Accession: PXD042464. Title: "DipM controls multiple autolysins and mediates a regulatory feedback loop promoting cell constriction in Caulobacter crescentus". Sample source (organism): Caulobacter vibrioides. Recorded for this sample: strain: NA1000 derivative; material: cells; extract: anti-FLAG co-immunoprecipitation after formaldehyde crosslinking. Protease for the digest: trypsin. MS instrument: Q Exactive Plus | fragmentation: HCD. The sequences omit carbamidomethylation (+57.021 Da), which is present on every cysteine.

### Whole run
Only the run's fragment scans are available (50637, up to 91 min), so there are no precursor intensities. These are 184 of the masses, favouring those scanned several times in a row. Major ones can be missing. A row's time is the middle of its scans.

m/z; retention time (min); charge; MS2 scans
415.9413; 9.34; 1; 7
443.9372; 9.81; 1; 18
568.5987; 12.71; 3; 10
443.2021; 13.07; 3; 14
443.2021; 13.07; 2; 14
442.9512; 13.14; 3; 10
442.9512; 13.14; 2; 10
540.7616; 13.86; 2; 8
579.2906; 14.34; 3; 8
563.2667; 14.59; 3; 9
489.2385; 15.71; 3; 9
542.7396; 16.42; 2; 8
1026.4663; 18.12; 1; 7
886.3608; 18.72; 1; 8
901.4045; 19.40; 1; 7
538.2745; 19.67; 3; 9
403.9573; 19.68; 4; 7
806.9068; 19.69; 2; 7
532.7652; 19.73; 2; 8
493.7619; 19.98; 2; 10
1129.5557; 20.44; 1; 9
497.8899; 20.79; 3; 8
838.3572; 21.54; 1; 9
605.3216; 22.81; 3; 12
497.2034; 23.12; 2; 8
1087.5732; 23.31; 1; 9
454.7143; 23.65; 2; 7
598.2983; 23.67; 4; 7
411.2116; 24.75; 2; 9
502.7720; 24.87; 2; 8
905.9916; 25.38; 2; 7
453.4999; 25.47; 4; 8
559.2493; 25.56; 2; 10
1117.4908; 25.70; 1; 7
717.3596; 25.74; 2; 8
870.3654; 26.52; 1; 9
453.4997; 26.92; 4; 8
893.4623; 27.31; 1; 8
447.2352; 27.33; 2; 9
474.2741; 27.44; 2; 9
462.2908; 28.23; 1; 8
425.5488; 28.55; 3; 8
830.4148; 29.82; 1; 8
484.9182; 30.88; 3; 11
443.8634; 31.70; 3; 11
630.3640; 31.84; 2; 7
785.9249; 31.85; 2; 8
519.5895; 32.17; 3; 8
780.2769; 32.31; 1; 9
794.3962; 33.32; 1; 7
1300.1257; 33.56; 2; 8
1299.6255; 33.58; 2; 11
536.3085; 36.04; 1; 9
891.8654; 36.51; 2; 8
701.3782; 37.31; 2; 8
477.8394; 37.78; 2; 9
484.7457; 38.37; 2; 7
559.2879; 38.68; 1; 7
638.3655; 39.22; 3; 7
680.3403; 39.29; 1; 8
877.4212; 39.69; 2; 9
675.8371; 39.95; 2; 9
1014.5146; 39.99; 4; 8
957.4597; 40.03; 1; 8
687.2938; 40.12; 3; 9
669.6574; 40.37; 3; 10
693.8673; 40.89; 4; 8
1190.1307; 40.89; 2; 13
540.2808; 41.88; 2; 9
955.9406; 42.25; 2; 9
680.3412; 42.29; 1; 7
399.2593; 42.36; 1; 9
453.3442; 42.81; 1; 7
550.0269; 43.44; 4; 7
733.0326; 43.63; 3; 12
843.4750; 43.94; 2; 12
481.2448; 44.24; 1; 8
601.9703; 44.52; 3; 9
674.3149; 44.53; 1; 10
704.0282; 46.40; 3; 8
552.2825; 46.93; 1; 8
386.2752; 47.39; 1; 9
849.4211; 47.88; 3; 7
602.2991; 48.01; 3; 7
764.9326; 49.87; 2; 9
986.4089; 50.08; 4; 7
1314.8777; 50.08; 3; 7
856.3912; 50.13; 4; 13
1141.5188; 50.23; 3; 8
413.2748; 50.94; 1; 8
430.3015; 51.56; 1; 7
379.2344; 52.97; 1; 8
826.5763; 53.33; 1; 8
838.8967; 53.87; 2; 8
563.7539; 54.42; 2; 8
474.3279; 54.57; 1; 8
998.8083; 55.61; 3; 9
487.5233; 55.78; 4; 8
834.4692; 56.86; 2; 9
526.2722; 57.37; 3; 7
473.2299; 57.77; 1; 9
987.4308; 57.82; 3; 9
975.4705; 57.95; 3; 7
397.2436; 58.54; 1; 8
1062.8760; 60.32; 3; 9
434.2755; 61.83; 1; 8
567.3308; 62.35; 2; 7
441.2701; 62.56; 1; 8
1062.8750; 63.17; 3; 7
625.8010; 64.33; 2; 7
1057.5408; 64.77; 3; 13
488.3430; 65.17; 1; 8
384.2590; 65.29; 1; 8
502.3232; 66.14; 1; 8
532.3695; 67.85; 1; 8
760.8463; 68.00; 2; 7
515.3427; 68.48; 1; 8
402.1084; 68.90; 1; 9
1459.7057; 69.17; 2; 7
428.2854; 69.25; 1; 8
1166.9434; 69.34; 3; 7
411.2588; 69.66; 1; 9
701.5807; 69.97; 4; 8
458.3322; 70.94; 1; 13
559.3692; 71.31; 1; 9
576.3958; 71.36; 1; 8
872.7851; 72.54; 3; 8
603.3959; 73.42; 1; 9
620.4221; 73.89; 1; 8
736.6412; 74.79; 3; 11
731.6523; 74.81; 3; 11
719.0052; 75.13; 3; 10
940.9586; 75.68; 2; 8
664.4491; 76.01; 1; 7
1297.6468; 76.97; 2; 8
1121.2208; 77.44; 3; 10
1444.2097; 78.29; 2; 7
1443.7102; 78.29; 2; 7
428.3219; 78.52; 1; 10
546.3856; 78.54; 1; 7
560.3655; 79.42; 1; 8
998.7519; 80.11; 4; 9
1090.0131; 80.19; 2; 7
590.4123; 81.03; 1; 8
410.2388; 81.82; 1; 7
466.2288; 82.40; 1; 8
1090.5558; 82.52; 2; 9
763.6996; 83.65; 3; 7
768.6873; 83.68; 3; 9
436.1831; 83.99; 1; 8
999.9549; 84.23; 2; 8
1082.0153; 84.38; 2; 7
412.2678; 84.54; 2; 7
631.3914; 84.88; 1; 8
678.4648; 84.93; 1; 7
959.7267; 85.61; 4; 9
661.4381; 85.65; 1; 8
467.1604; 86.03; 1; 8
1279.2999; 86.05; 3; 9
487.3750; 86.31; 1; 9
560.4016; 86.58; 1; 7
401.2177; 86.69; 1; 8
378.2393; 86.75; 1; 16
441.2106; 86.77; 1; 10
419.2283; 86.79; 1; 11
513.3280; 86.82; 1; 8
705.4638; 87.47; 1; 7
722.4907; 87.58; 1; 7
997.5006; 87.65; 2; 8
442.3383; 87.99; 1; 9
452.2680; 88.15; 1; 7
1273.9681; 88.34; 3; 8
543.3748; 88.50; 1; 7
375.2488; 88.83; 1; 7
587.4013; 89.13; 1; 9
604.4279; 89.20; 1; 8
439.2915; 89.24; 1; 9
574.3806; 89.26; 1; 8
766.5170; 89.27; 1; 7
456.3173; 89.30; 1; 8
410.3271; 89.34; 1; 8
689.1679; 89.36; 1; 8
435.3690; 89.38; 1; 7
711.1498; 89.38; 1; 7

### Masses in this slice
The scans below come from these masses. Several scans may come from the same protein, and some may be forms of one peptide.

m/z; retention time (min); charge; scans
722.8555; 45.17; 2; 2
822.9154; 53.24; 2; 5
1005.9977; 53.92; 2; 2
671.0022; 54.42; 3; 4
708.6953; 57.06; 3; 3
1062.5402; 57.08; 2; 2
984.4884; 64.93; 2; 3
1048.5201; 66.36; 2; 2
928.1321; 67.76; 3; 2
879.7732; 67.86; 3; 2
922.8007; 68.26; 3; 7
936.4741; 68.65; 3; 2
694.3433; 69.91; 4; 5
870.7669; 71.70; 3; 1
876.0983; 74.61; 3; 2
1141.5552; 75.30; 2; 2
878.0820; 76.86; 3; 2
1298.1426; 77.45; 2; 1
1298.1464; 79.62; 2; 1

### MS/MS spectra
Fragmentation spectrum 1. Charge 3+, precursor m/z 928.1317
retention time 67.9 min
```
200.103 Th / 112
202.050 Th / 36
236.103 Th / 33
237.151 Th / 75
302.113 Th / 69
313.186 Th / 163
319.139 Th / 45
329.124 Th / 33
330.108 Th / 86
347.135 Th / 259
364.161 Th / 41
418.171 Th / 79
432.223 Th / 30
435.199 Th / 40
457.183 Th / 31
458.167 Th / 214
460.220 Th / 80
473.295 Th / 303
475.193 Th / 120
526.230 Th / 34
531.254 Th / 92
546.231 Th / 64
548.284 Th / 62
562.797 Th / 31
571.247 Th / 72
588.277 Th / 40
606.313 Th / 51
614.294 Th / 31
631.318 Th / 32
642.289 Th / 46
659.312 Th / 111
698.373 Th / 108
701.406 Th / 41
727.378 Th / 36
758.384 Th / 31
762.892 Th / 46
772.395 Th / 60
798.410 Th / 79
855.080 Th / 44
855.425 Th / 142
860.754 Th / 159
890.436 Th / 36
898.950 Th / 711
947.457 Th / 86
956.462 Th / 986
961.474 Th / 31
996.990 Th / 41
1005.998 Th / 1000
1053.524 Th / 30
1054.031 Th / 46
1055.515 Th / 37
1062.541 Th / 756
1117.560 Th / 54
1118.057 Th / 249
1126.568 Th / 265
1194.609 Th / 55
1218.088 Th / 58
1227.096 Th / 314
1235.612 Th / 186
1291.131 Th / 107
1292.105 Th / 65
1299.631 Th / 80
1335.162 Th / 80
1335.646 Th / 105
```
Explained peaks:
mz,ion
473.295,y4
237.151,y4(2+)
701.406,y6 +LD
562.797,y9(2+) +FFE
606.313,y10(2+) +S
698.373,y12(2+) +AL
762.892,y13(2+) +E
798.410,y14(2+) +A
855.425,y15(2+) +N
898.950,y16(2+) +S
956.462,y17(2+) +D
1005.998,y18(2+) +V
1062.541,y19(2+) +L
1126.568,y20(2+) +Q
1235.612,y21(2+) +W[Dioxidation]
1299.631,y22(2+) +Q
1335.162,y23(2+) +A
313.186,b3 +IAQ
531.254,b4 +W[Dioxidation]
659.312,b5 +Q
772.395,b6 +L
890.436,y16-17(2+)
947.457,y17-18(2+)
996.990,y18-18(2+)
1053.524,y19-18(2+)
1054.031,y19-17(2+)
1117.560,y20-18(2+)
1118.057,y20-17(2+)
1227.096,y21-17(2+)
1291.131,y22-17(2+)
642.289,b5-17
1055.515,b9-18
631.318,a5
200.103,int(AQ)
319.139,int(QW[Dioxidation]-28)
347.135,int(QW[Dioxidation])
418.171,int(AQW[Dioxidation])
460.220,int(W[Dioxidation]QL)
475.193,int(QW[Dioxidation]Q)
546.231,int(AQW[Dioxidation]Q)
588.277,int(QW[Dioxidation]QL)
Putative peptide: IAQW[Dioxidation]QLVDSNAEALSFFELDAARR (fairly high)

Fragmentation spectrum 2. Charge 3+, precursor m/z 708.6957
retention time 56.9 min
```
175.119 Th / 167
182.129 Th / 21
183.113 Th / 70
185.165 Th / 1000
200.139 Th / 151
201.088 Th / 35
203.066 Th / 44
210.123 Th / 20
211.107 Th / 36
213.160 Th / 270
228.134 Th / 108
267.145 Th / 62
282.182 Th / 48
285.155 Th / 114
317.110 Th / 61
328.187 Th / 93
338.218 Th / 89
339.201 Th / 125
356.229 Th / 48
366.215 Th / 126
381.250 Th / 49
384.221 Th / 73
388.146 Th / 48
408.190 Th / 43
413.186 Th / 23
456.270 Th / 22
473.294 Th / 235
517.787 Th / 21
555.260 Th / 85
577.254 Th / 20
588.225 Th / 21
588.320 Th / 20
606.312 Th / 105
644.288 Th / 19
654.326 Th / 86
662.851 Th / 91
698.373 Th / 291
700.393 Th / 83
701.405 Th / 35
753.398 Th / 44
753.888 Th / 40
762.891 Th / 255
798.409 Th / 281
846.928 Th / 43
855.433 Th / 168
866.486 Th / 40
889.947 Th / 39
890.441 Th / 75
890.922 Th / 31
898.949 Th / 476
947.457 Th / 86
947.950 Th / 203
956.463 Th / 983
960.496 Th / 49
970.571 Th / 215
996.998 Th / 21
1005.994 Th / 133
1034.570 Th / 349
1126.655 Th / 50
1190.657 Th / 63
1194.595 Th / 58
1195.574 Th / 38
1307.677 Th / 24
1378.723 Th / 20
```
Against scan 1, this peptide measures about 658.31 Da lighter. The peaks in common include scan 1's y10(2+), y12(2+), y13(2+), y14(2+), y15(2+), y16(2+), y17(2+) and y18(2+).
Explained peaks:
mz,ion
175.119,y1 +R
473.294,y4 +AAR
588.320,y5 +D
701.405,y6 +L
606.312,y10(2+)
662.851,y11(2+) +L
698.373,y12(2+) +A
762.891,y13(2+) +E
798.409,y14(2+) +A
855.433,y15(2+) +N
898.949,y16(2+) +S
956.463,y17(2+) +D
1005.994,y18(2+) +V
213.160,b2 +LV
328.187,b3 +D
456.270,y4-17
960.496,y8-17
1194.595,y10-17
1307.677,y11-17
753.888,y13-18(2+)
846.928,y15-17(2+)
889.947,y16-18(2+)
890.441,y16-17(2+)
947.457,y17-18(2+)
947.950,y17-17(2+)
996.998,y18-18(2+)
185.165,a2
201.088,int(AE)
203.066,int(DS)
317.110,int(DSN)
388.146,int(DSNA)
Putative peptide: LVDSNAEALSFFELDAARR (high)

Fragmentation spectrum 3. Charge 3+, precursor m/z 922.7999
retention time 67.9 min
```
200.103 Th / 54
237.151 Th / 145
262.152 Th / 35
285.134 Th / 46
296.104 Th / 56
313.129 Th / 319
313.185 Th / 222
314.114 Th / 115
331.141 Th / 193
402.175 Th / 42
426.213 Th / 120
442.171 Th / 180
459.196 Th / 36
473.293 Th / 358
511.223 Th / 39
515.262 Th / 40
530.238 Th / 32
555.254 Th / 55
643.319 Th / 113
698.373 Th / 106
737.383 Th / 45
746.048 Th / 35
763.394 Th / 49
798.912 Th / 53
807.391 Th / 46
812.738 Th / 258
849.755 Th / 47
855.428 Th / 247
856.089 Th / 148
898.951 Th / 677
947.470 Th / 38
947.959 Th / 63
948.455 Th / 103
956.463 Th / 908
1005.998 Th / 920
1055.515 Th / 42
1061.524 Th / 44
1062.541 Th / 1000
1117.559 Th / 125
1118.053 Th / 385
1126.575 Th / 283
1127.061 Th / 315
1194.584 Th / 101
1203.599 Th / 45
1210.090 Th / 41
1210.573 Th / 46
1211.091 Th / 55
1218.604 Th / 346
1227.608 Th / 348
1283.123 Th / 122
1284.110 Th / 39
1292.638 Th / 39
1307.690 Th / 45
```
Explained peaks:
mz,ion
473.293,y4
237.151,y4(2+)
698.373,y12(2+)
855.428,y15(2+) +NAE
898.951,y16(2+) +S
956.463,y17(2+) +D
1005.998,y18(2+) +V
1062.541,y19(2+) +L
1126.575,y20(2+) +Q
1227.608,y21(2+) +W[Oxidation]
313.185,b3 +IAQ
515.262,b4 +W[Oxidation]
643.319,b5 +Q
1194.584,y10-17
947.959,y17-17(2+)
1117.559,y20-18(2+)
1118.053,y20-17(2+)
1218.604,y21-18(2+)
1283.123,y22-17(2+)
200.103,int(AQ)
331.141,int(QW[Oxidation])
402.175,int(AQW[Oxidation])
459.196,int(QW[Oxidation]Q)
511.223,int(SFFE)
530.238,int(AQW[Oxidation]Q)
948.455,y17-17(2+) isotope
Putative peptide: IAQW[Oxidation]QLVDSNAEALSFFELDAARR (low)

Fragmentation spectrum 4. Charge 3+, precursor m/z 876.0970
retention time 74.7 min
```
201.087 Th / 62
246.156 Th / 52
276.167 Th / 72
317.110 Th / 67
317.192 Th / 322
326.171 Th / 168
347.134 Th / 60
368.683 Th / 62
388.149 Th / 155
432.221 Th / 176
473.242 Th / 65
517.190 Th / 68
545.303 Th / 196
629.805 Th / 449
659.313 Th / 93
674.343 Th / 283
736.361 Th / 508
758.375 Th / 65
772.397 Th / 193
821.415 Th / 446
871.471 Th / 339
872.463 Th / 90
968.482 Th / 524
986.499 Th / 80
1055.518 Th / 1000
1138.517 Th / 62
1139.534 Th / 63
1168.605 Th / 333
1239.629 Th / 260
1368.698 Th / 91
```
Against scan 1, this peptide measures about 156.10 Da lighter. The peaks in common include scan 1's b5 and b6. Shifted by that mass: that scan's y4 to 317.192 (y3 here), y6 to 545.303 (y5 here).
Explained peaks:
mz,ion
246.156,y2 +AR
317.192,y3 +A
432.221,y4 +D
545.303,y5 +L
674.343,y6 +E
821.415,y7 +F
968.482,y8 +F
1055.518,y9 +S
1168.605,y10 +L
1239.629,y11 +A
1368.698,y12 +E
659.313,b5
772.397,b6 +L
871.471,b7 +V
986.499,b8 +D
201.087,int(AE)
317.110,int(DSN)
347.134,int(QW[Dioxidation])
388.149,int(DSNA)
Putative peptide: IAQW[Dioxidation]QLVDSNAEALSFFELDAAR (fairly high)

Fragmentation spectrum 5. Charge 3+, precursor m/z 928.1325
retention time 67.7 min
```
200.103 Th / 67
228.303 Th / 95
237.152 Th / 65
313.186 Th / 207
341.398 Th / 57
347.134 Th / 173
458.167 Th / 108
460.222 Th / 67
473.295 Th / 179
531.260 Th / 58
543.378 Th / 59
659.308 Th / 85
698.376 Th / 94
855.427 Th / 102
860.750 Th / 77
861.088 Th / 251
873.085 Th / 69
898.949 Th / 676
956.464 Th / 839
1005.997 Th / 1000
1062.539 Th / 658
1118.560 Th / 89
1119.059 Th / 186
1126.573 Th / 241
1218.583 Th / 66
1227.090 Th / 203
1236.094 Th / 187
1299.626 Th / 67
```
Explained peaks:
mz,ion
473.295,y4
237.152,y4(2+)
698.376,y12(2+)
855.427,y15(2+) +NAE
898.949,y16(2+) +S
956.464,y17(2+) +D
1005.997,y18(2+) +V
1062.539,y19(2+) +L
1126.573,y20(2+) +Q
1299.626,y22(2+) +QW[Dioxidation]
313.186,b3 +IAQ
531.260,b4 +W[Dioxidation]
659.308,b5 +Q
1227.090,y21-17(2+)
200.103,int(AQ)
347.134,int(QW[Dioxidation])
460.222,int(W[Dioxidation]QL)
Putative peptide: IAQW[Dioxidation]QLVDSNAEALSFFELDAARR (low)

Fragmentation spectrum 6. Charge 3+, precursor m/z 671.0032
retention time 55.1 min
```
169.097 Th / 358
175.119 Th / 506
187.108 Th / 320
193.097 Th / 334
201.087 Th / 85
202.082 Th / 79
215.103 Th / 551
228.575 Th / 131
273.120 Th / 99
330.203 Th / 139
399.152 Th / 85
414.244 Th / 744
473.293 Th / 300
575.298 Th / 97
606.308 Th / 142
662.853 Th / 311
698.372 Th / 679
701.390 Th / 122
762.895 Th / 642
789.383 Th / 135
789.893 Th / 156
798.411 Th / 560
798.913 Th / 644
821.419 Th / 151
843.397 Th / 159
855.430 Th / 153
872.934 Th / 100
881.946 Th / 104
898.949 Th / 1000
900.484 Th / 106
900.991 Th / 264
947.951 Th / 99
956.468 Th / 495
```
Compared with scan 2, the neutral mass is about 113.08 Da lighter. Shared peaks include scan 2's y10(2+), y11(2+), y12(2+), y13(2+), y14(2+), y15(2+), y16(2+) and y17(2+). Moved by the same mass: scan 2's b3 to 215.103 (b2 here).
Explained peaks:
mz,ion
175.119,y1 +R
473.293,y4 +AAR
606.308,y10(2+)
662.853,y11(2+) +L
698.372,y12(2+) +A
762.895,y13(2+) +E
798.411,y14(2+) +A
855.430,y15(2+) +N
898.949,y16(2+) +S
956.468,y17(2+) +D
215.103,b2 +VD
789.893,y14-17(2+)
947.951,y17-17(2+)
399.152,b4-17
187.108,a2
201.087,int(AE)
202.082,int(SN)
273.120,int(SNA)
798.913,y14(2+) isotope
Putative peptide: VDSNAEALSFFELDAARR (high)

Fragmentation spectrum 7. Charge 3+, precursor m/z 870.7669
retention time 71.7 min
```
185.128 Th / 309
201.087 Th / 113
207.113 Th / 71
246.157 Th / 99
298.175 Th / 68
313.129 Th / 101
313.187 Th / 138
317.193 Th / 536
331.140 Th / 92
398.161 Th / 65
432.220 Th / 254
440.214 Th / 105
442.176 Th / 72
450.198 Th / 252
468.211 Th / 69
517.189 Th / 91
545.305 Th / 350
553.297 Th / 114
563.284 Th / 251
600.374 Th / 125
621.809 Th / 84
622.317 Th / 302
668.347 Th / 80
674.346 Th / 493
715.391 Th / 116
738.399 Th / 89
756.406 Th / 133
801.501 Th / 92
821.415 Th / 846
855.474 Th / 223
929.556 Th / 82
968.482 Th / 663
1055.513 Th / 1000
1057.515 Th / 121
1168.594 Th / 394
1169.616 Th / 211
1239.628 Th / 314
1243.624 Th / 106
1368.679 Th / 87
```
Against scan 4, this peptide measures about 15.99 Da lighter. The peaks in common include scan 4's y5, y6, y7, y8, y9, y10, y11 and y12. Shifted by that mass: scan 4's b6 to 756.406, b7 to 855.474.
Explained peaks:
mz,ion
246.157,y2 +AR
317.193,y3 +A
432.220,y4 +D
545.305,y5 +L
674.346,y6 +E
821.415,y7 +F
968.482,y8 +F
1055.513,y9 +S
1168.594,y10 +L
1239.628,y11 +A
1368.679,y12 +E
185.128,b2 +IA
313.187,b3 +Q
756.406,b6 +W[Oxidation]QL
855.474,b7 +V
738.399,b6-18
201.087,int(AE)
331.140,int(QW[Oxidation])
Putative peptide: IAQW[Oxidation]QLVDSNAEALSFFELDAAR (medium)

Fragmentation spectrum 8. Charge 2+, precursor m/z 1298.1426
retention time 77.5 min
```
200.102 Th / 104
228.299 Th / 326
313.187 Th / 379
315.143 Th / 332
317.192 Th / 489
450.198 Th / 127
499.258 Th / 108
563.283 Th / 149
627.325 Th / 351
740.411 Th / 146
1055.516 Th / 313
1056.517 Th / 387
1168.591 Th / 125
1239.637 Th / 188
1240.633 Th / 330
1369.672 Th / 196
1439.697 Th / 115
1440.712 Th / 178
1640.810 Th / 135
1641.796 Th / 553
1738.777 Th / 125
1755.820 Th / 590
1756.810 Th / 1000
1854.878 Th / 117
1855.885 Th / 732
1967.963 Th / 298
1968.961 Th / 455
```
Explained peaks:
mz,ion
317.192,y3 +AAR
1055.516,y9
1168.591,y10 +L
1239.637,y11 +A
1439.697,y13 +AE
1641.796,y15 +SN[Deamidated]
1756.810,y16 +D
1855.885,y17 +V
1968.961,y18 +L
313.187,b3 +IAQ
499.258,b4 +W
627.325,b5 +Q
740.411,b6 +L
1738.777,y16-18
200.102,int(AQ)
315.143,int(QW)
1056.517,y9 isotope
1440.712,y13 isotope
Putative peptide: IAQWQLVDSN[Deamidated]AEALSFFELDAAR (low)

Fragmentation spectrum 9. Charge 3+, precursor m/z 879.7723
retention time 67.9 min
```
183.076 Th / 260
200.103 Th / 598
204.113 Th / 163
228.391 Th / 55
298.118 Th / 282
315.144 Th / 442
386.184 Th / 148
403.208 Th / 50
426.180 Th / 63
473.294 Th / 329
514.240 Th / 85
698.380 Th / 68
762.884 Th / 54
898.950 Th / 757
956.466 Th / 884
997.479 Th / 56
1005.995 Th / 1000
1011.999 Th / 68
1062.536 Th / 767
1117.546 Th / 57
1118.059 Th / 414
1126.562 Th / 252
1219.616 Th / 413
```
Against scan 2, the neutral mass is about 513.23 Da heavier. Shared peaks include scan 2's y4, y12(2+), y13(2+), y16(2+), y17(2+) and y18(2+).
Explained peaks:
mz,ion
473.294,y4
698.380,y12(2+)
762.884,y13(2+) +E
898.950,y16(2+) +SNA
956.466,y17(2+) +D
1005.995,y18(2+) +V
1062.536,y19(2+) +L
1126.562,y20(2+) +Q
1219.616,y21(2+) +W
200.103,b2 +AQ
386.184,b3 +W
514.240,b4 +Q
997.479,y18-17(2+)
1117.546,y20-18(2+)
1118.059,y20-17(2+)
183.076,b2-17
315.144,int(QW)
Putative peptide: AQWQLVDSNAEALSFFELDAARR (fairly high)

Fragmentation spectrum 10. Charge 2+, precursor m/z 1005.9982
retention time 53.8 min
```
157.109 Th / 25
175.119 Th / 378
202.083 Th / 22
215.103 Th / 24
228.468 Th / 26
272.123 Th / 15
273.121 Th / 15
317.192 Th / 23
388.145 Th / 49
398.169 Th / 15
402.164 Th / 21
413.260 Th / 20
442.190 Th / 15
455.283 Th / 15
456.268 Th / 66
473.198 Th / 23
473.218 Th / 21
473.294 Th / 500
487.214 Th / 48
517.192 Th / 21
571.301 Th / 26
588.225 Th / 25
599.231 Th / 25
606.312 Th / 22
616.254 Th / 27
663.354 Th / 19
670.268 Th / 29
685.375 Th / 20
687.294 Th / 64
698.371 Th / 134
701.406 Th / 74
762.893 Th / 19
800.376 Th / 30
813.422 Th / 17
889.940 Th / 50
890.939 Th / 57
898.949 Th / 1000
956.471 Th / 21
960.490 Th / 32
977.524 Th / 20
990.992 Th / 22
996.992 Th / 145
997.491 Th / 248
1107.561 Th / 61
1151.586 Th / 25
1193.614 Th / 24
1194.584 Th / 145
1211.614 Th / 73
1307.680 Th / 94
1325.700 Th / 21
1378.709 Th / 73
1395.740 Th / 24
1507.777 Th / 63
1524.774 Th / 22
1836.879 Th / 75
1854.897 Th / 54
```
The same neutral mass as scan 6, in a different charge state. The peaks in common include scan 6's b2, y1, y4, y10(2+), y12(2+), y13(2+), y16(2+) and y17(2+).
Explained peaks:
mz,ion
175.119,y1 +R
473.294,y4 +AAR
701.406,y6 +LD
977.524,y8 +FE
1211.614,y10 +SF
606.312,y10(2+)
1395.740,y12 +AL
698.371,y12(2+)
1524.774,y13 +E
762.893,y13(2+)
898.949,y16(2+) +SNA
956.471,y17(2+) +D
215.103,b2 +VD
487.214,b5 +SNA
616.254,b6 +E
687.294,b7 +A
800.376,b8 +L
1836.879,b17
157.109,y1-18
455.283,y4-18
456.268,y4-17
571.301,y5-17
813.422,y7-17
960.490,y8-17
1107.561,y9-17
1193.614,y10-18
1194.584,y10-17
1307.680,y11-17
1378.709,y12-17
889.940,y16-18(2+)
398.169,b4-18
599.231,b6-17
670.268,b7-17
996.992,p-18(2+)
997.491,p-17(2+)
202.083,int(SN)
272.123,int(AEA)
273.121,int(SNA)
388.145,int(DSNA)
402.164,int(SNAE)
Putative peptide: VDSNAEALSFFELDAARR (high)

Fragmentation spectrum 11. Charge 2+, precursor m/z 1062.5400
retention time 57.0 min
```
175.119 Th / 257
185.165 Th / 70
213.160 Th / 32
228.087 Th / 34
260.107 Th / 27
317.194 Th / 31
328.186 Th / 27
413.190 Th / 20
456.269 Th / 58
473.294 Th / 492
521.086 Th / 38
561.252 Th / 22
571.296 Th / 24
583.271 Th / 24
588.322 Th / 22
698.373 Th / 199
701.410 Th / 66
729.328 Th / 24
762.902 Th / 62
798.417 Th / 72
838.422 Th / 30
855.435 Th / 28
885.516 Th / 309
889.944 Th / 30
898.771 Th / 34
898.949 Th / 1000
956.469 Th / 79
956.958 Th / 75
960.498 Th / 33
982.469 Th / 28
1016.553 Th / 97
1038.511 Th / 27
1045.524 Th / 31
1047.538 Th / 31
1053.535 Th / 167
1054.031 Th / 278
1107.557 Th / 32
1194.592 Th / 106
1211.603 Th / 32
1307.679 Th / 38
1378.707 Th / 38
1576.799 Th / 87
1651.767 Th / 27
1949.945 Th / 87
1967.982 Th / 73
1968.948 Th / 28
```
The same neutral mass as scan 2, in a different charge state and at about the same time. Recurring here: scan 2's y5, y6, y12(2+), y13(2+), y14(2+), y15(2+), y16(2+) and y17(2+).
Explained peaks:
mz,ion
175.119,y1 +R
473.294,y4 +AAR
588.322,y5 +D
701.410,y6 +L
1211.603,y10
698.373,y12(2+) +AL
762.902,y13(2+) +E
798.417,y14(2+) +A
855.435,y15(2+) +N
898.949,y16(2+) +S
956.469,y17(2+) +D
213.160,b2 +LV
328.186,b3 +D
729.328,b7
1651.767,b15
1949.945,b18 +AAR
456.269,y4-17
571.296,y5-17
960.498,y8-17
1107.557,y9-17
1194.592,y10-17
1307.679,y11-17
1378.707,y12-17
889.944,y16-18(2+)
583.271,b6-17
982.469,b10-18
185.165,a2
1053.535,p-18(2+)
1054.031,p-17(2+)
Putative peptide: LVDSNAEALSFFELDAARR (high)

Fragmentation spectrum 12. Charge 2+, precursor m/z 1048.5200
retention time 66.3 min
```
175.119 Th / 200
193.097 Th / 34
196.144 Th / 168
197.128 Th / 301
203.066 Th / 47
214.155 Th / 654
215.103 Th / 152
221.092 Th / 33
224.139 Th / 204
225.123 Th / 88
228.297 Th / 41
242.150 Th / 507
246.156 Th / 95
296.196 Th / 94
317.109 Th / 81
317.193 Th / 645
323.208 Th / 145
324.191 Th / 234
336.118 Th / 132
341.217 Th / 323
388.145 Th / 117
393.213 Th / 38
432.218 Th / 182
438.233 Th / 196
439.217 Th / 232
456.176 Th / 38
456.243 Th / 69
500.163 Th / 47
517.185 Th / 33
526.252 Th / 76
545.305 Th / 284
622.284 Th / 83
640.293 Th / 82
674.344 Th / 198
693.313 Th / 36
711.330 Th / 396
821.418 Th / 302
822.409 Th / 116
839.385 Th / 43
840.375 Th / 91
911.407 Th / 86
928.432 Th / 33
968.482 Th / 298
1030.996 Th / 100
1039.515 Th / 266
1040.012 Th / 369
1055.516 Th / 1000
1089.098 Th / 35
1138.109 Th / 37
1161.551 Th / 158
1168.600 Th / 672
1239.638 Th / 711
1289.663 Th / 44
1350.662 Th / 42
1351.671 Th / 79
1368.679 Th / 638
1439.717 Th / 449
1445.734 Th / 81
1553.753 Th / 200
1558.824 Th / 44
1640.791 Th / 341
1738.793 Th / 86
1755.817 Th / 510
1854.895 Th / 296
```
Relative to scan 4, this peptide measures about 530.24 Da lighter. Shared peaks include that scan's y5, y6, y7, y8, y9, y10, y11 and y12. Shifted by that mass: scan 4's b6 to 242.150 (b2 here), b7 to 341.217 (b3 here), b8 to 456.243 (b4 here).
Explained peaks:
mz,ion
175.119,y1 +R
246.156,y2 +A
317.193,y3 +A
432.218,y4 +D
545.305,y5 +L
674.344,y6 +E
821.418,y7 +F
968.482,y8 +F
1055.516,y9 +S
1168.600,y10 +L
1239.638,y11 +A
1368.679,y12 +E
1439.717,y13 +A
1553.753,y14 +N
1640.791,y15 +S
1755.817,y16 +D
1854.895,y17 +V
242.150,b2 +QL
341.217,b3 +V
456.243,b4 +D
928.432,b9
1350.662,y12-18
1738.793,y16-17
224.139,b2-18
225.123,b2-17
323.208,b3-18
324.191,b3-17
438.233,b4-18
439.217,b4-17
526.252,b5-17
640.293,b6-17
711.330,b7-17
839.385,b8-18
840.375,b8-17
911.407,b9-17
214.155,a2
1039.515,p-18(2+)
1040.012,p-17(2+)
203.066,int(DS)
215.103,int(VD)
317.109,int(DSN)
388.145,int(DSNA)
Putative peptide: QLVDSNAEALSFFELDAAR (high)

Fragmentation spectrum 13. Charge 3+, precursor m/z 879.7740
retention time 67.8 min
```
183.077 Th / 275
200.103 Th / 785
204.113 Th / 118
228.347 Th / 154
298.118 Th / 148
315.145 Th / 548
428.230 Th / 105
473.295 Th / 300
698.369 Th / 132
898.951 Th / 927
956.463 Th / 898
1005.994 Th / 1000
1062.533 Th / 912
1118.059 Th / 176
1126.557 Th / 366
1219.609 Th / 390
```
Same precursor as scan 9 and at about the same time. The peaks in common include scan 9's b2, y4, y12(2+), y16(2+), y17(2+), y18(2+), y19(2+) and y21(2+).
Explained peaks:
mz,ion
473.295,y4
698.369,y12(2+)
898.951,y16(2+)
956.463,y17(2+) +D
1005.994,y18(2+) +V
1062.533,y19(2+) +L
1219.609,y21(2+) +WQ
200.103,b2 +AQ
1118.059,y20-17(2+)
183.077,b2-17
315.145,int(QW)
428.230,int(WQL)
Putative peptide: AQWQLVDSNAEALSFFELDAARR (fairly high)

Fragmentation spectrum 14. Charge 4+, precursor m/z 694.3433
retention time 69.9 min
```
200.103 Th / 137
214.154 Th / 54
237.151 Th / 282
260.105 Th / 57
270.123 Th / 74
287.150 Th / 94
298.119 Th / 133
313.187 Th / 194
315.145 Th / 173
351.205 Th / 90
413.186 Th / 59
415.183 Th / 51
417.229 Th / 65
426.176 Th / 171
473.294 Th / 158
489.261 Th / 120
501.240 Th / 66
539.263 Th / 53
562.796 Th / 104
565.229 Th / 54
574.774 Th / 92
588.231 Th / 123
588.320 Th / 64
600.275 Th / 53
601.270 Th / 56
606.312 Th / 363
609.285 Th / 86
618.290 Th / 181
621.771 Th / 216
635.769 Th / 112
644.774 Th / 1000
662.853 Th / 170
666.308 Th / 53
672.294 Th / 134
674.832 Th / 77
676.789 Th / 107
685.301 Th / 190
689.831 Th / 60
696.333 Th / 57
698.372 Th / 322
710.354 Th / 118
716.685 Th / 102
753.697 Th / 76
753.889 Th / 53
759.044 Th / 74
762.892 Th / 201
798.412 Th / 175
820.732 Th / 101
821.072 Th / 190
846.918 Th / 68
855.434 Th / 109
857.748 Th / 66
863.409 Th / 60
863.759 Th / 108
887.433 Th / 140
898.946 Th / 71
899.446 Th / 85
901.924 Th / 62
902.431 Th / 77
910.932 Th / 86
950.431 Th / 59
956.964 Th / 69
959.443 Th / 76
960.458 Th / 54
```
Relative to scan 1, the neutral mass is about 8.03 Da lighter. Shared peaks include scan 1's y4(2+), y9(2+), y10(2+), y12(2+), y13(2+), y14(2+), y15(2+) and y16(2+).
Explained peaks:
mz,ion
473.294,y4
237.151,y4(2+)
588.320,y5 +D
351.205,y6(2+) +L
489.261,y8(2+) +FE
562.796,y9(2+) +F
606.312,y10(2+) +S
662.853,y11(2+) +L
698.372,y12(2+) +A
762.892,y13(2+) +E
798.412,y14(2+) +A
855.434,y15(2+) +N
898.946,y16(2+) +S
716.685,y19(3+) +LVD[Cation:Al]
313.187,b3 +IAQ
753.889,y13-18(2+)
846.918,y15-17(2+)
959.443,y17-18(2+)
960.458,b8-18
899.446,y16(2+) isotope
Putative peptide: IAQWQLVDSNAEALSFFELDAARR and an aluminium ion in place of three protons (+23.958 Da), position not fixed by the fragments (fairly high)

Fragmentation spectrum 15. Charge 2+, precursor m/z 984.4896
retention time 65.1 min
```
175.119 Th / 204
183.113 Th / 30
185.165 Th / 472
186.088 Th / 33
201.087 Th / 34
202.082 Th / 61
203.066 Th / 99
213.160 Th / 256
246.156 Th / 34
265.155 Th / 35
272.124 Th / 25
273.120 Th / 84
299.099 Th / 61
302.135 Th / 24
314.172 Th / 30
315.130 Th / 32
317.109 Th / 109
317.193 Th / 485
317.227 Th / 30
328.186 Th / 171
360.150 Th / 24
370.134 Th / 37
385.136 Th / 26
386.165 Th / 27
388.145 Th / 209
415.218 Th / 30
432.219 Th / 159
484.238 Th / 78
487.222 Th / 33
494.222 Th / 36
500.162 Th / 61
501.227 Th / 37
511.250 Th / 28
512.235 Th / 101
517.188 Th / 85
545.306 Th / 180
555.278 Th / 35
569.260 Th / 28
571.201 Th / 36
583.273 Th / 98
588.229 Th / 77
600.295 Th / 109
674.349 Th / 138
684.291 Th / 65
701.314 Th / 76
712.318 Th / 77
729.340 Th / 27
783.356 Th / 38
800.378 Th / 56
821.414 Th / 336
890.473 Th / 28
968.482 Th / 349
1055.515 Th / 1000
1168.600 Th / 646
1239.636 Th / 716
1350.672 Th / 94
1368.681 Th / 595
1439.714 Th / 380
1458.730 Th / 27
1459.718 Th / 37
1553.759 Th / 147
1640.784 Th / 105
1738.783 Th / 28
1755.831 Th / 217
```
Against scan 12, the neutral mass is about 128.06 Da lighter. Recurring here: scan 12's y9, y10, y11, y12, y13, y14, y15 and y16. Moved by the same mass: scan 12's b3 to 213.160 (b2 here), b4 to 328.186 (b3 here), b9 to 800.378 (b8 here).
Explained peaks:
mz,ion
175.119,y1 +R
246.156,y2 +A
317.193,y3 +A
432.219,y4 +D
545.306,y5 +L
674.349,y6 +E
821.414,y7 +F
968.482,y8 +F
1055.515,y9 +S
1168.600,y10 +L
1239.636,y11 +A
1368.681,y12 +E
1439.714,y13 +A
1553.759,y14 +N
1640.784,y15 +S
1755.831,y16 +D
213.160,b2 +LV
328.186,b3 +D
415.218,b4 +S
600.295,b6 +NA
729.340,b7 +E
800.378,b8 +A
1350.672,y12-18
1738.783,y16-17
511.250,b5-18
512.235,b5-17
583.273,b6-17
712.318,b7-17
783.356,b8-17
185.165,a2
186.088,int(NA)
201.087,int(AE)
202.082,int(SN)
203.066,int(DS)
272.124,int(AEA)
273.120,int(SNA)
299.099,int(DSN-18)
302.135,int(VDS)
314.172,int(EAL)
315.130,int(NAE)
317.109,int(DSN)
386.165,int(NAEA)
388.145,int(DSNA)
Putative peptide: LVDSNAEALSFFELDAAR (high)

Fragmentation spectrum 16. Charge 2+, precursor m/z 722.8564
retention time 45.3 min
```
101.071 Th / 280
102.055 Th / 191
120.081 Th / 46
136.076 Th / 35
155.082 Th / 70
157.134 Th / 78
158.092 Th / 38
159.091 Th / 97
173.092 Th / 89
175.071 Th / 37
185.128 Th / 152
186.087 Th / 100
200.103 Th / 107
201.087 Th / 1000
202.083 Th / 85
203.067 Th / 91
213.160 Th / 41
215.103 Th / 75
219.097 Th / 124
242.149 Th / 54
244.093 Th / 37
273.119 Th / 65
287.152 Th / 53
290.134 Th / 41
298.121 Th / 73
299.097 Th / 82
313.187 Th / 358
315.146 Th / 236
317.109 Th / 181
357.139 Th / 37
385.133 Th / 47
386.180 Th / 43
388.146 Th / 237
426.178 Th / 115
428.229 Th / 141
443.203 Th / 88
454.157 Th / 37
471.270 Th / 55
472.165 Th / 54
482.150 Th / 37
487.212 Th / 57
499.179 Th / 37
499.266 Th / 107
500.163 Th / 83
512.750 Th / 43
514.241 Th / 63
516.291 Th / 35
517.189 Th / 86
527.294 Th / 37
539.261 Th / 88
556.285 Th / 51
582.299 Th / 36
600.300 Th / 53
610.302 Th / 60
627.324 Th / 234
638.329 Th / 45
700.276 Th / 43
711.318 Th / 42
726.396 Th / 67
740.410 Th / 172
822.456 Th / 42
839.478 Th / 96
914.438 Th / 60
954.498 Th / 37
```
Explained peaks:
mz,ion
219.097,y2 +EA
290.134,y3 +A
185.128,b2 +IA
313.187,b3 +Q
499.266,b4 +W
627.324,b5 +Q
740.410,b6 +L
839.478,b7 +V
954.498,b8 +D
201.087,y2-18
610.302,b5-17
822.456,b7-17
157.134,a2
471.270,a4
158.092,int(NA-28)
175.071,int(DS-28)
186.087,int(NA)
200.103,int(AQ)
202.083,int(SN)
203.067,int(DS)
213.160,int(LV)
215.103,int(VD)
242.149,int(QL)
273.119,int(SNA)
287.152,int(QW-28)
299.097,int(DSN-18)
315.146,int(QW)
317.109,int(DSN)
386.180,int(AQW)
388.146,int(DSNA)
428.229,int(WQL)
443.203,int(QWQ)
514.241,int(AQWQ)
527.294,int(WQLV)
556.285,int(QWQL)
101.071,Q immonium
102.055,E immonium
159.091,W immonium
Putative peptide: IAQWQLVDSNAEA (high)

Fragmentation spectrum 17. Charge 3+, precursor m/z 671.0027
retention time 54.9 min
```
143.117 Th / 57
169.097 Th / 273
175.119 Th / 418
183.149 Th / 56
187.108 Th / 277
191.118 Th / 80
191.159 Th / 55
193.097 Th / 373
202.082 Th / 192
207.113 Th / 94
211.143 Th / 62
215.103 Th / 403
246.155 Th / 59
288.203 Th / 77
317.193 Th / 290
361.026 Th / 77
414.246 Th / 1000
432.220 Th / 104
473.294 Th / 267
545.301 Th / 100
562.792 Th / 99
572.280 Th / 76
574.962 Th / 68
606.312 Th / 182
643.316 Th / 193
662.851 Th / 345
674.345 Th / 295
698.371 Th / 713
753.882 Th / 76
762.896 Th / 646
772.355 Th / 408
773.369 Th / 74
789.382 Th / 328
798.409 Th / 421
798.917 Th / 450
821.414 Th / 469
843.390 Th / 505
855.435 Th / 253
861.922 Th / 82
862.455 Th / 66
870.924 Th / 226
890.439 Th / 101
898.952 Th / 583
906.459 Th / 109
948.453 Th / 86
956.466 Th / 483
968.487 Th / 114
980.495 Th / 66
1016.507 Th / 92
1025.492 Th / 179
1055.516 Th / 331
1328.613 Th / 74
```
Same precursor as scan 6 and at about the same time. Shared peaks include that scan's y10(2+), y11(2+), y12(2+), y13(2+), y14(2+), y15(2+), y16(2+) and y17(2+).
Explained peaks:
mz,ion
175.119,y1 +R
473.294,y4 +AAR
562.792,y9(2+)
606.312,y10(2+) +S
662.851,y11(2+) +L
698.371,y12(2+) +A
762.896,y13(2+) +E
798.409,y14(2+) +A
855.435,y15(2+) +N
898.952,y16(2+) +S
956.466,y17(2+) +D
215.103,b2 +VD
753.882,y13-18(2+)
890.439,y16-17(2+)
187.108,a2
202.082,int(SN)
798.917,y14(2+) isotope
Putative peptide: VDSNAEALSFFELDAARR (high)

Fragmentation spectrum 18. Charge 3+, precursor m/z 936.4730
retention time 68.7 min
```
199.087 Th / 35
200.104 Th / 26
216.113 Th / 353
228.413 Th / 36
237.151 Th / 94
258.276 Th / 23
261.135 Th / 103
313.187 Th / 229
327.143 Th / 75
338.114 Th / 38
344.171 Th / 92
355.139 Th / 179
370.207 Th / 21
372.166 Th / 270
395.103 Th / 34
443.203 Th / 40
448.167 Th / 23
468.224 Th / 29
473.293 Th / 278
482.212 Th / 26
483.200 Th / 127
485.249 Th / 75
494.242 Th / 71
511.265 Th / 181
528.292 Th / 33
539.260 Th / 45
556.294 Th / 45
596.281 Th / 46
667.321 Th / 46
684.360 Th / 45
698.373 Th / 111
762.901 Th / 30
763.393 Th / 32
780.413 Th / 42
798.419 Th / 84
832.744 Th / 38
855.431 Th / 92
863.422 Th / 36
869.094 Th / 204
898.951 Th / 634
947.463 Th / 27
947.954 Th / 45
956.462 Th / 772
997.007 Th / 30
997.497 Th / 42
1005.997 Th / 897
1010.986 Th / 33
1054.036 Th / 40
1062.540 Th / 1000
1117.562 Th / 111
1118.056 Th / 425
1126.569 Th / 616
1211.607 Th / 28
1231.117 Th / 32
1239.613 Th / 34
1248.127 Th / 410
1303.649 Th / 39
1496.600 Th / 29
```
Explained peaks: -
Putative peptide: no confident match

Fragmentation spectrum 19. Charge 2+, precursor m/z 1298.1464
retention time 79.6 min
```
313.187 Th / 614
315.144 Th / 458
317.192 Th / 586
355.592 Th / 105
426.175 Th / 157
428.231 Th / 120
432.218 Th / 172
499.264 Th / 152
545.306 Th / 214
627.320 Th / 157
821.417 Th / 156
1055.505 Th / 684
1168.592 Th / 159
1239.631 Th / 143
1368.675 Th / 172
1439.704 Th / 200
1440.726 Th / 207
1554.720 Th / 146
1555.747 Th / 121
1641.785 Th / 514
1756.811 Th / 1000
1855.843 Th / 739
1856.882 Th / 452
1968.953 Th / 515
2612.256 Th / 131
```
Compared with scan 4, this peptide measures about 30.99 Da lighter. The peaks in common include scan 4's y3, y4, y5, y7, y9, y10, y11 and y12.
Explained peaks:
mz,ion
317.192,y3 +AAR
432.218,y4 +D
545.306,y5 +L
821.417,y7 +FE
1055.505,y9 +SF
1168.592,y10 +L
1239.631,y11 +A
1368.675,y12 +E
1439.704,y13 +A
1554.720,y14 +N[Deamidated]
1641.785,y15 +S
1756.811,y16 +D
1855.843,y17 +V
1968.953,y18 +L
313.187,b3 +IAQ
499.264,b4 +W
627.320,b5 +Q
315.144,int(QW)
Putative peptide: IAQWQLVDSN[Deamidated]AEALSFFELDAAR (high)

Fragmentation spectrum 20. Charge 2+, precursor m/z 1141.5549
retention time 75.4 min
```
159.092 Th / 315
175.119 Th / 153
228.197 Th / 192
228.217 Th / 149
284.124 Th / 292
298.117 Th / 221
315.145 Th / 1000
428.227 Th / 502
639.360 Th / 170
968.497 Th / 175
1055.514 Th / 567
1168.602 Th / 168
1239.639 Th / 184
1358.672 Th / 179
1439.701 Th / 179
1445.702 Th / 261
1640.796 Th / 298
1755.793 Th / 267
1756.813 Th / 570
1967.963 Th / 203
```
Compared with scan 12, this peptide measures about 186.07 Da heavier. Recurring here: scan 12's y1, y8, y9, y10, y11, y13, y15 and y16. Moved by the same mass: that scan's b2 to 428.227 (b3 here).
Explained peaks:
mz,ion
175.119,y1 +R
968.497,y8
1055.514,y9 +S
1168.602,y10 +L
1239.639,y11 +A
1439.701,y13 +AE
1640.796,y15 +SN
1755.793,y16 +D
1967.963,y18 +LV
315.145,b2 +WQ
428.227,b3 +L
298.117,b2-17
159.092,W immonium
Putative peptide: WQLVDSNAEALSFFELDAAR (high)

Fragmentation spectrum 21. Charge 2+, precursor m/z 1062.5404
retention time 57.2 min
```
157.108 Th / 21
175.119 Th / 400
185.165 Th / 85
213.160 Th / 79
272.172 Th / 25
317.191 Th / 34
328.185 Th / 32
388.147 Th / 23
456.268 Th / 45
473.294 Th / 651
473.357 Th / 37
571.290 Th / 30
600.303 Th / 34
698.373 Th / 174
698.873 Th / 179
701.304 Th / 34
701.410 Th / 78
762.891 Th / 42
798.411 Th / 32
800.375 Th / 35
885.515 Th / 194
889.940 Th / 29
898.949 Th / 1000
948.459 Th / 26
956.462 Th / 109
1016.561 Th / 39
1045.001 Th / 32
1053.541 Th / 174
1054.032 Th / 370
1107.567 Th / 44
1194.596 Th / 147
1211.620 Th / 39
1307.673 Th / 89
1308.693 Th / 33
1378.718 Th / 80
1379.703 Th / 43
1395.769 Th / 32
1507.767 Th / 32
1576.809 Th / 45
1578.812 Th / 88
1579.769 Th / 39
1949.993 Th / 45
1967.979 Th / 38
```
Same precursor as scan 11 and at about the same time. The peaks in common include scan 11's y4, y6, y10, y12(2+), y13(2+), y14(2+), y16(2+) and y17(2+).
Explained peaks:
mz,ion
175.119,y1 +R
473.294,y4 +AAR
701.410,y6 +LD
1211.620,y10
698.373,y12(2+) +AL
762.891,y13(2+) +E
798.411,y14(2+) +A
898.949,y16(2+) +SN
956.462,y17(2+) +D
213.160,b2 +LV
328.185,b3 +D
600.303,b6 +SNA
800.375,b8 +EA
157.108,y1-18
456.268,y4-17
571.290,y5-17
1107.567,y9-17
1194.596,y10-17
1307.673,y11-17
1378.718,y12-17
1507.767,y13-17
1578.812,y14-17
889.940,y16-18(2+)
185.165,a2
1053.541,p-18(2+)
1054.032,p-17(2+)
388.147,int(DSNA)
698.873,y12(2+) isotope
Putative peptide: LVDSNAEALSFFELDAARR (high)

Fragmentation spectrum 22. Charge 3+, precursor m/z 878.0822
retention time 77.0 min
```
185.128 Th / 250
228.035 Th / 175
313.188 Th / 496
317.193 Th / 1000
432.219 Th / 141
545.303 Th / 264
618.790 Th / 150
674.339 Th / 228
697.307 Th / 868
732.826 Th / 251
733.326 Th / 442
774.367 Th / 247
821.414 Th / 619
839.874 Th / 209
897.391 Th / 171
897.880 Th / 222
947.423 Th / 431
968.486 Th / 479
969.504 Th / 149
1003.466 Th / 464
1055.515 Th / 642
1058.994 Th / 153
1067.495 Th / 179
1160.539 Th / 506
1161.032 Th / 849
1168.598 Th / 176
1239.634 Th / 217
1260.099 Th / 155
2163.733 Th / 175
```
Relative to scan 4, the neutral mass is about 5.96 Da heavier. Recurring here: that scan's y4, y5, y6, y7, y8, y9, y10 and y11.
Explained peaks:
mz,ion
317.193,y3 +AAR
432.219,y4 +D
545.303,y5 +L
674.339,y6 +E
821.414,y7 +F
968.486,y8 +F
1055.515,y9 +S
1168.598,y10 +L
1239.634,y11 +A
839.874,y15(2+)
897.391,y16(2+) +D
1003.466,y18(2+) +LV
1067.495,y19(2+) +Q
1160.539,y20(2+) +W
185.128,b2 +IA
313.188,b3 +Q
1058.994,y19-17(2+)
1161.032,y20(2+) isotope
Putative peptide: IAQWQLVDSNAEALSFFELDAAR and a calcium ion in place of two protons (+37.947 Da), position not fixed by the fragments (fairly high)

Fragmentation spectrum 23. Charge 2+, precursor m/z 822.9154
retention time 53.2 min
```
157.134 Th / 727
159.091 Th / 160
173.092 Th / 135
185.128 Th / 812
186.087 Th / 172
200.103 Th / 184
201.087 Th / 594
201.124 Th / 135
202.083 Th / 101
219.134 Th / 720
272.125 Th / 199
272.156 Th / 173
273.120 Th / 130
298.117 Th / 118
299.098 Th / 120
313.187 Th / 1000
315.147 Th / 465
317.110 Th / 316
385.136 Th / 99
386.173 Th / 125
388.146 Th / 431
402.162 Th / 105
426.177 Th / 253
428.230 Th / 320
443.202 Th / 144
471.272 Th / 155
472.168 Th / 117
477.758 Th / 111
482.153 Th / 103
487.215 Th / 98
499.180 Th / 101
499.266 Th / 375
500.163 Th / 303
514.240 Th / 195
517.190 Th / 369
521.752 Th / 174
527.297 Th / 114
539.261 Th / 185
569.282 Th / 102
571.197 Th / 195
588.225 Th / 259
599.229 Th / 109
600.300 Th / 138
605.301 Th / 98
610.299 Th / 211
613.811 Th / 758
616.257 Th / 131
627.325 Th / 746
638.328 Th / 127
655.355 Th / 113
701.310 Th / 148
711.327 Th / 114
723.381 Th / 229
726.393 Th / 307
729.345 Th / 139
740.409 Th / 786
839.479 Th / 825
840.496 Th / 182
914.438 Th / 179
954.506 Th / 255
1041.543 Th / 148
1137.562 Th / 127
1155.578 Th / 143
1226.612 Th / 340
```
Against scan 16, the neutral mass is about 200.12 Da heavier. Recurring here: scan 16's b2, b3, b4, b5, b6, b7 and b8.
Explained peaks:
mz,ion
219.134,y2 +LS
185.128,b2 +IA
313.187,b3 +Q
499.266,b4 +W
627.325,b5 +Q
740.409,b6 +L
839.479,b7 +V
954.506,b8 +D
1041.543,b9 +S
1155.578,b10 +N
1226.612,b11 +A
201.124,y2-18
610.299,b5-17
723.381,b6-17
1137.562,b10-18
157.134,a2
471.272,a4
173.092,int(AE-28)
186.087,int(NA)
200.103,int(AQ)
201.087,int(AE)
202.083,int(SN)
272.125,int(AEA)
273.120,int(SNA)
299.098,int(DSN-18)
315.147,int(QW)
317.110,int(DSN)
388.146,int(DSNA)
402.162,int(SNAE)
428.230,int(WQL)
443.202,int(QWQ)
514.240,int(AQWQ)
527.297,int(WQLV)
159.091,W immonium
Putative peptide: IAQWQLVDSNAEALS (high)

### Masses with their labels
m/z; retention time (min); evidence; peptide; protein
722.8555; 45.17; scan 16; IAQWQLVDSNAEA; sdpA
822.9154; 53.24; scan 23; IAQWQLVDSNAEALS; sdpA
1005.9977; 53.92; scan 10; VDSNAEALSFFELDAARR; sdpA
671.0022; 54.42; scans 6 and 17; VDSNAEALSFFELDAARR; sdpA
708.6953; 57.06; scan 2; LVDSNAEALSFFELDAARR; sdpA
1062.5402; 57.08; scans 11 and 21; LVDSNAEALSFFELDAARR; sdpA
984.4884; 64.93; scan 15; LVDSNAEALSFFELDAAR; sdpA
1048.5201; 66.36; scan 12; QLVDSNAEALSFFELDAAR; sdpA
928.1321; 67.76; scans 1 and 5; IAQW[Dioxidation]QLVDSNAEALSFFELDAARR; sdpA
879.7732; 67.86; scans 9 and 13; AQWQLVDSNAEALSFFELDAARR; sdpA
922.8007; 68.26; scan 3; IAQW[Oxidation]QLVDSNAEALSFFELDAARR (only a guess); sdpA, if the peptide is right
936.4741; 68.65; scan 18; unknown; -
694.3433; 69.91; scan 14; IAQWQLVDSNAEALSFFELDAARR with an aluminium ion in place of three protons (+23.958 Da); the site is not settled; sdpA
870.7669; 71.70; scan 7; IAQW[Oxidation]QLVDSNAEALSFFELDAAR (uncertain); sdpA, if the peptide is right
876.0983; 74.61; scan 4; IAQW[Dioxidation]QLVDSNAEALSFFELDAAR; sdpA
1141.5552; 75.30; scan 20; WQLVDSNAEALSFFELDAAR; sdpA
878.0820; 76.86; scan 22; IAQWQLVDSNAEALSFFELDAAR, carrying a calcium ion in place of two protons (+37.947 Da) at an undetermined site; sdpA
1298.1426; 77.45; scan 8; IAQWQLVDSN[Deamidated]AEALSFFELDAAR (only a guess); sdpA, if the peptide is right
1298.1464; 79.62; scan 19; IAQWQLVDSN[Deamidated]AEALSFFELDAAR; sdpA

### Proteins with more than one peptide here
- Scans 1, 2, 4, 6, 9, 10, 11, 12, 13, 14, 15, 16, 17, 19, 20, 21, 22 and 23: 10 peptides of Soluble lytic murein transglycosylase SdpA (sdpA, A0A0H3C7P1). These scans cover residues 89-112 of its 699 residues. Scans 3, 5, 7 and 8 may belong here too.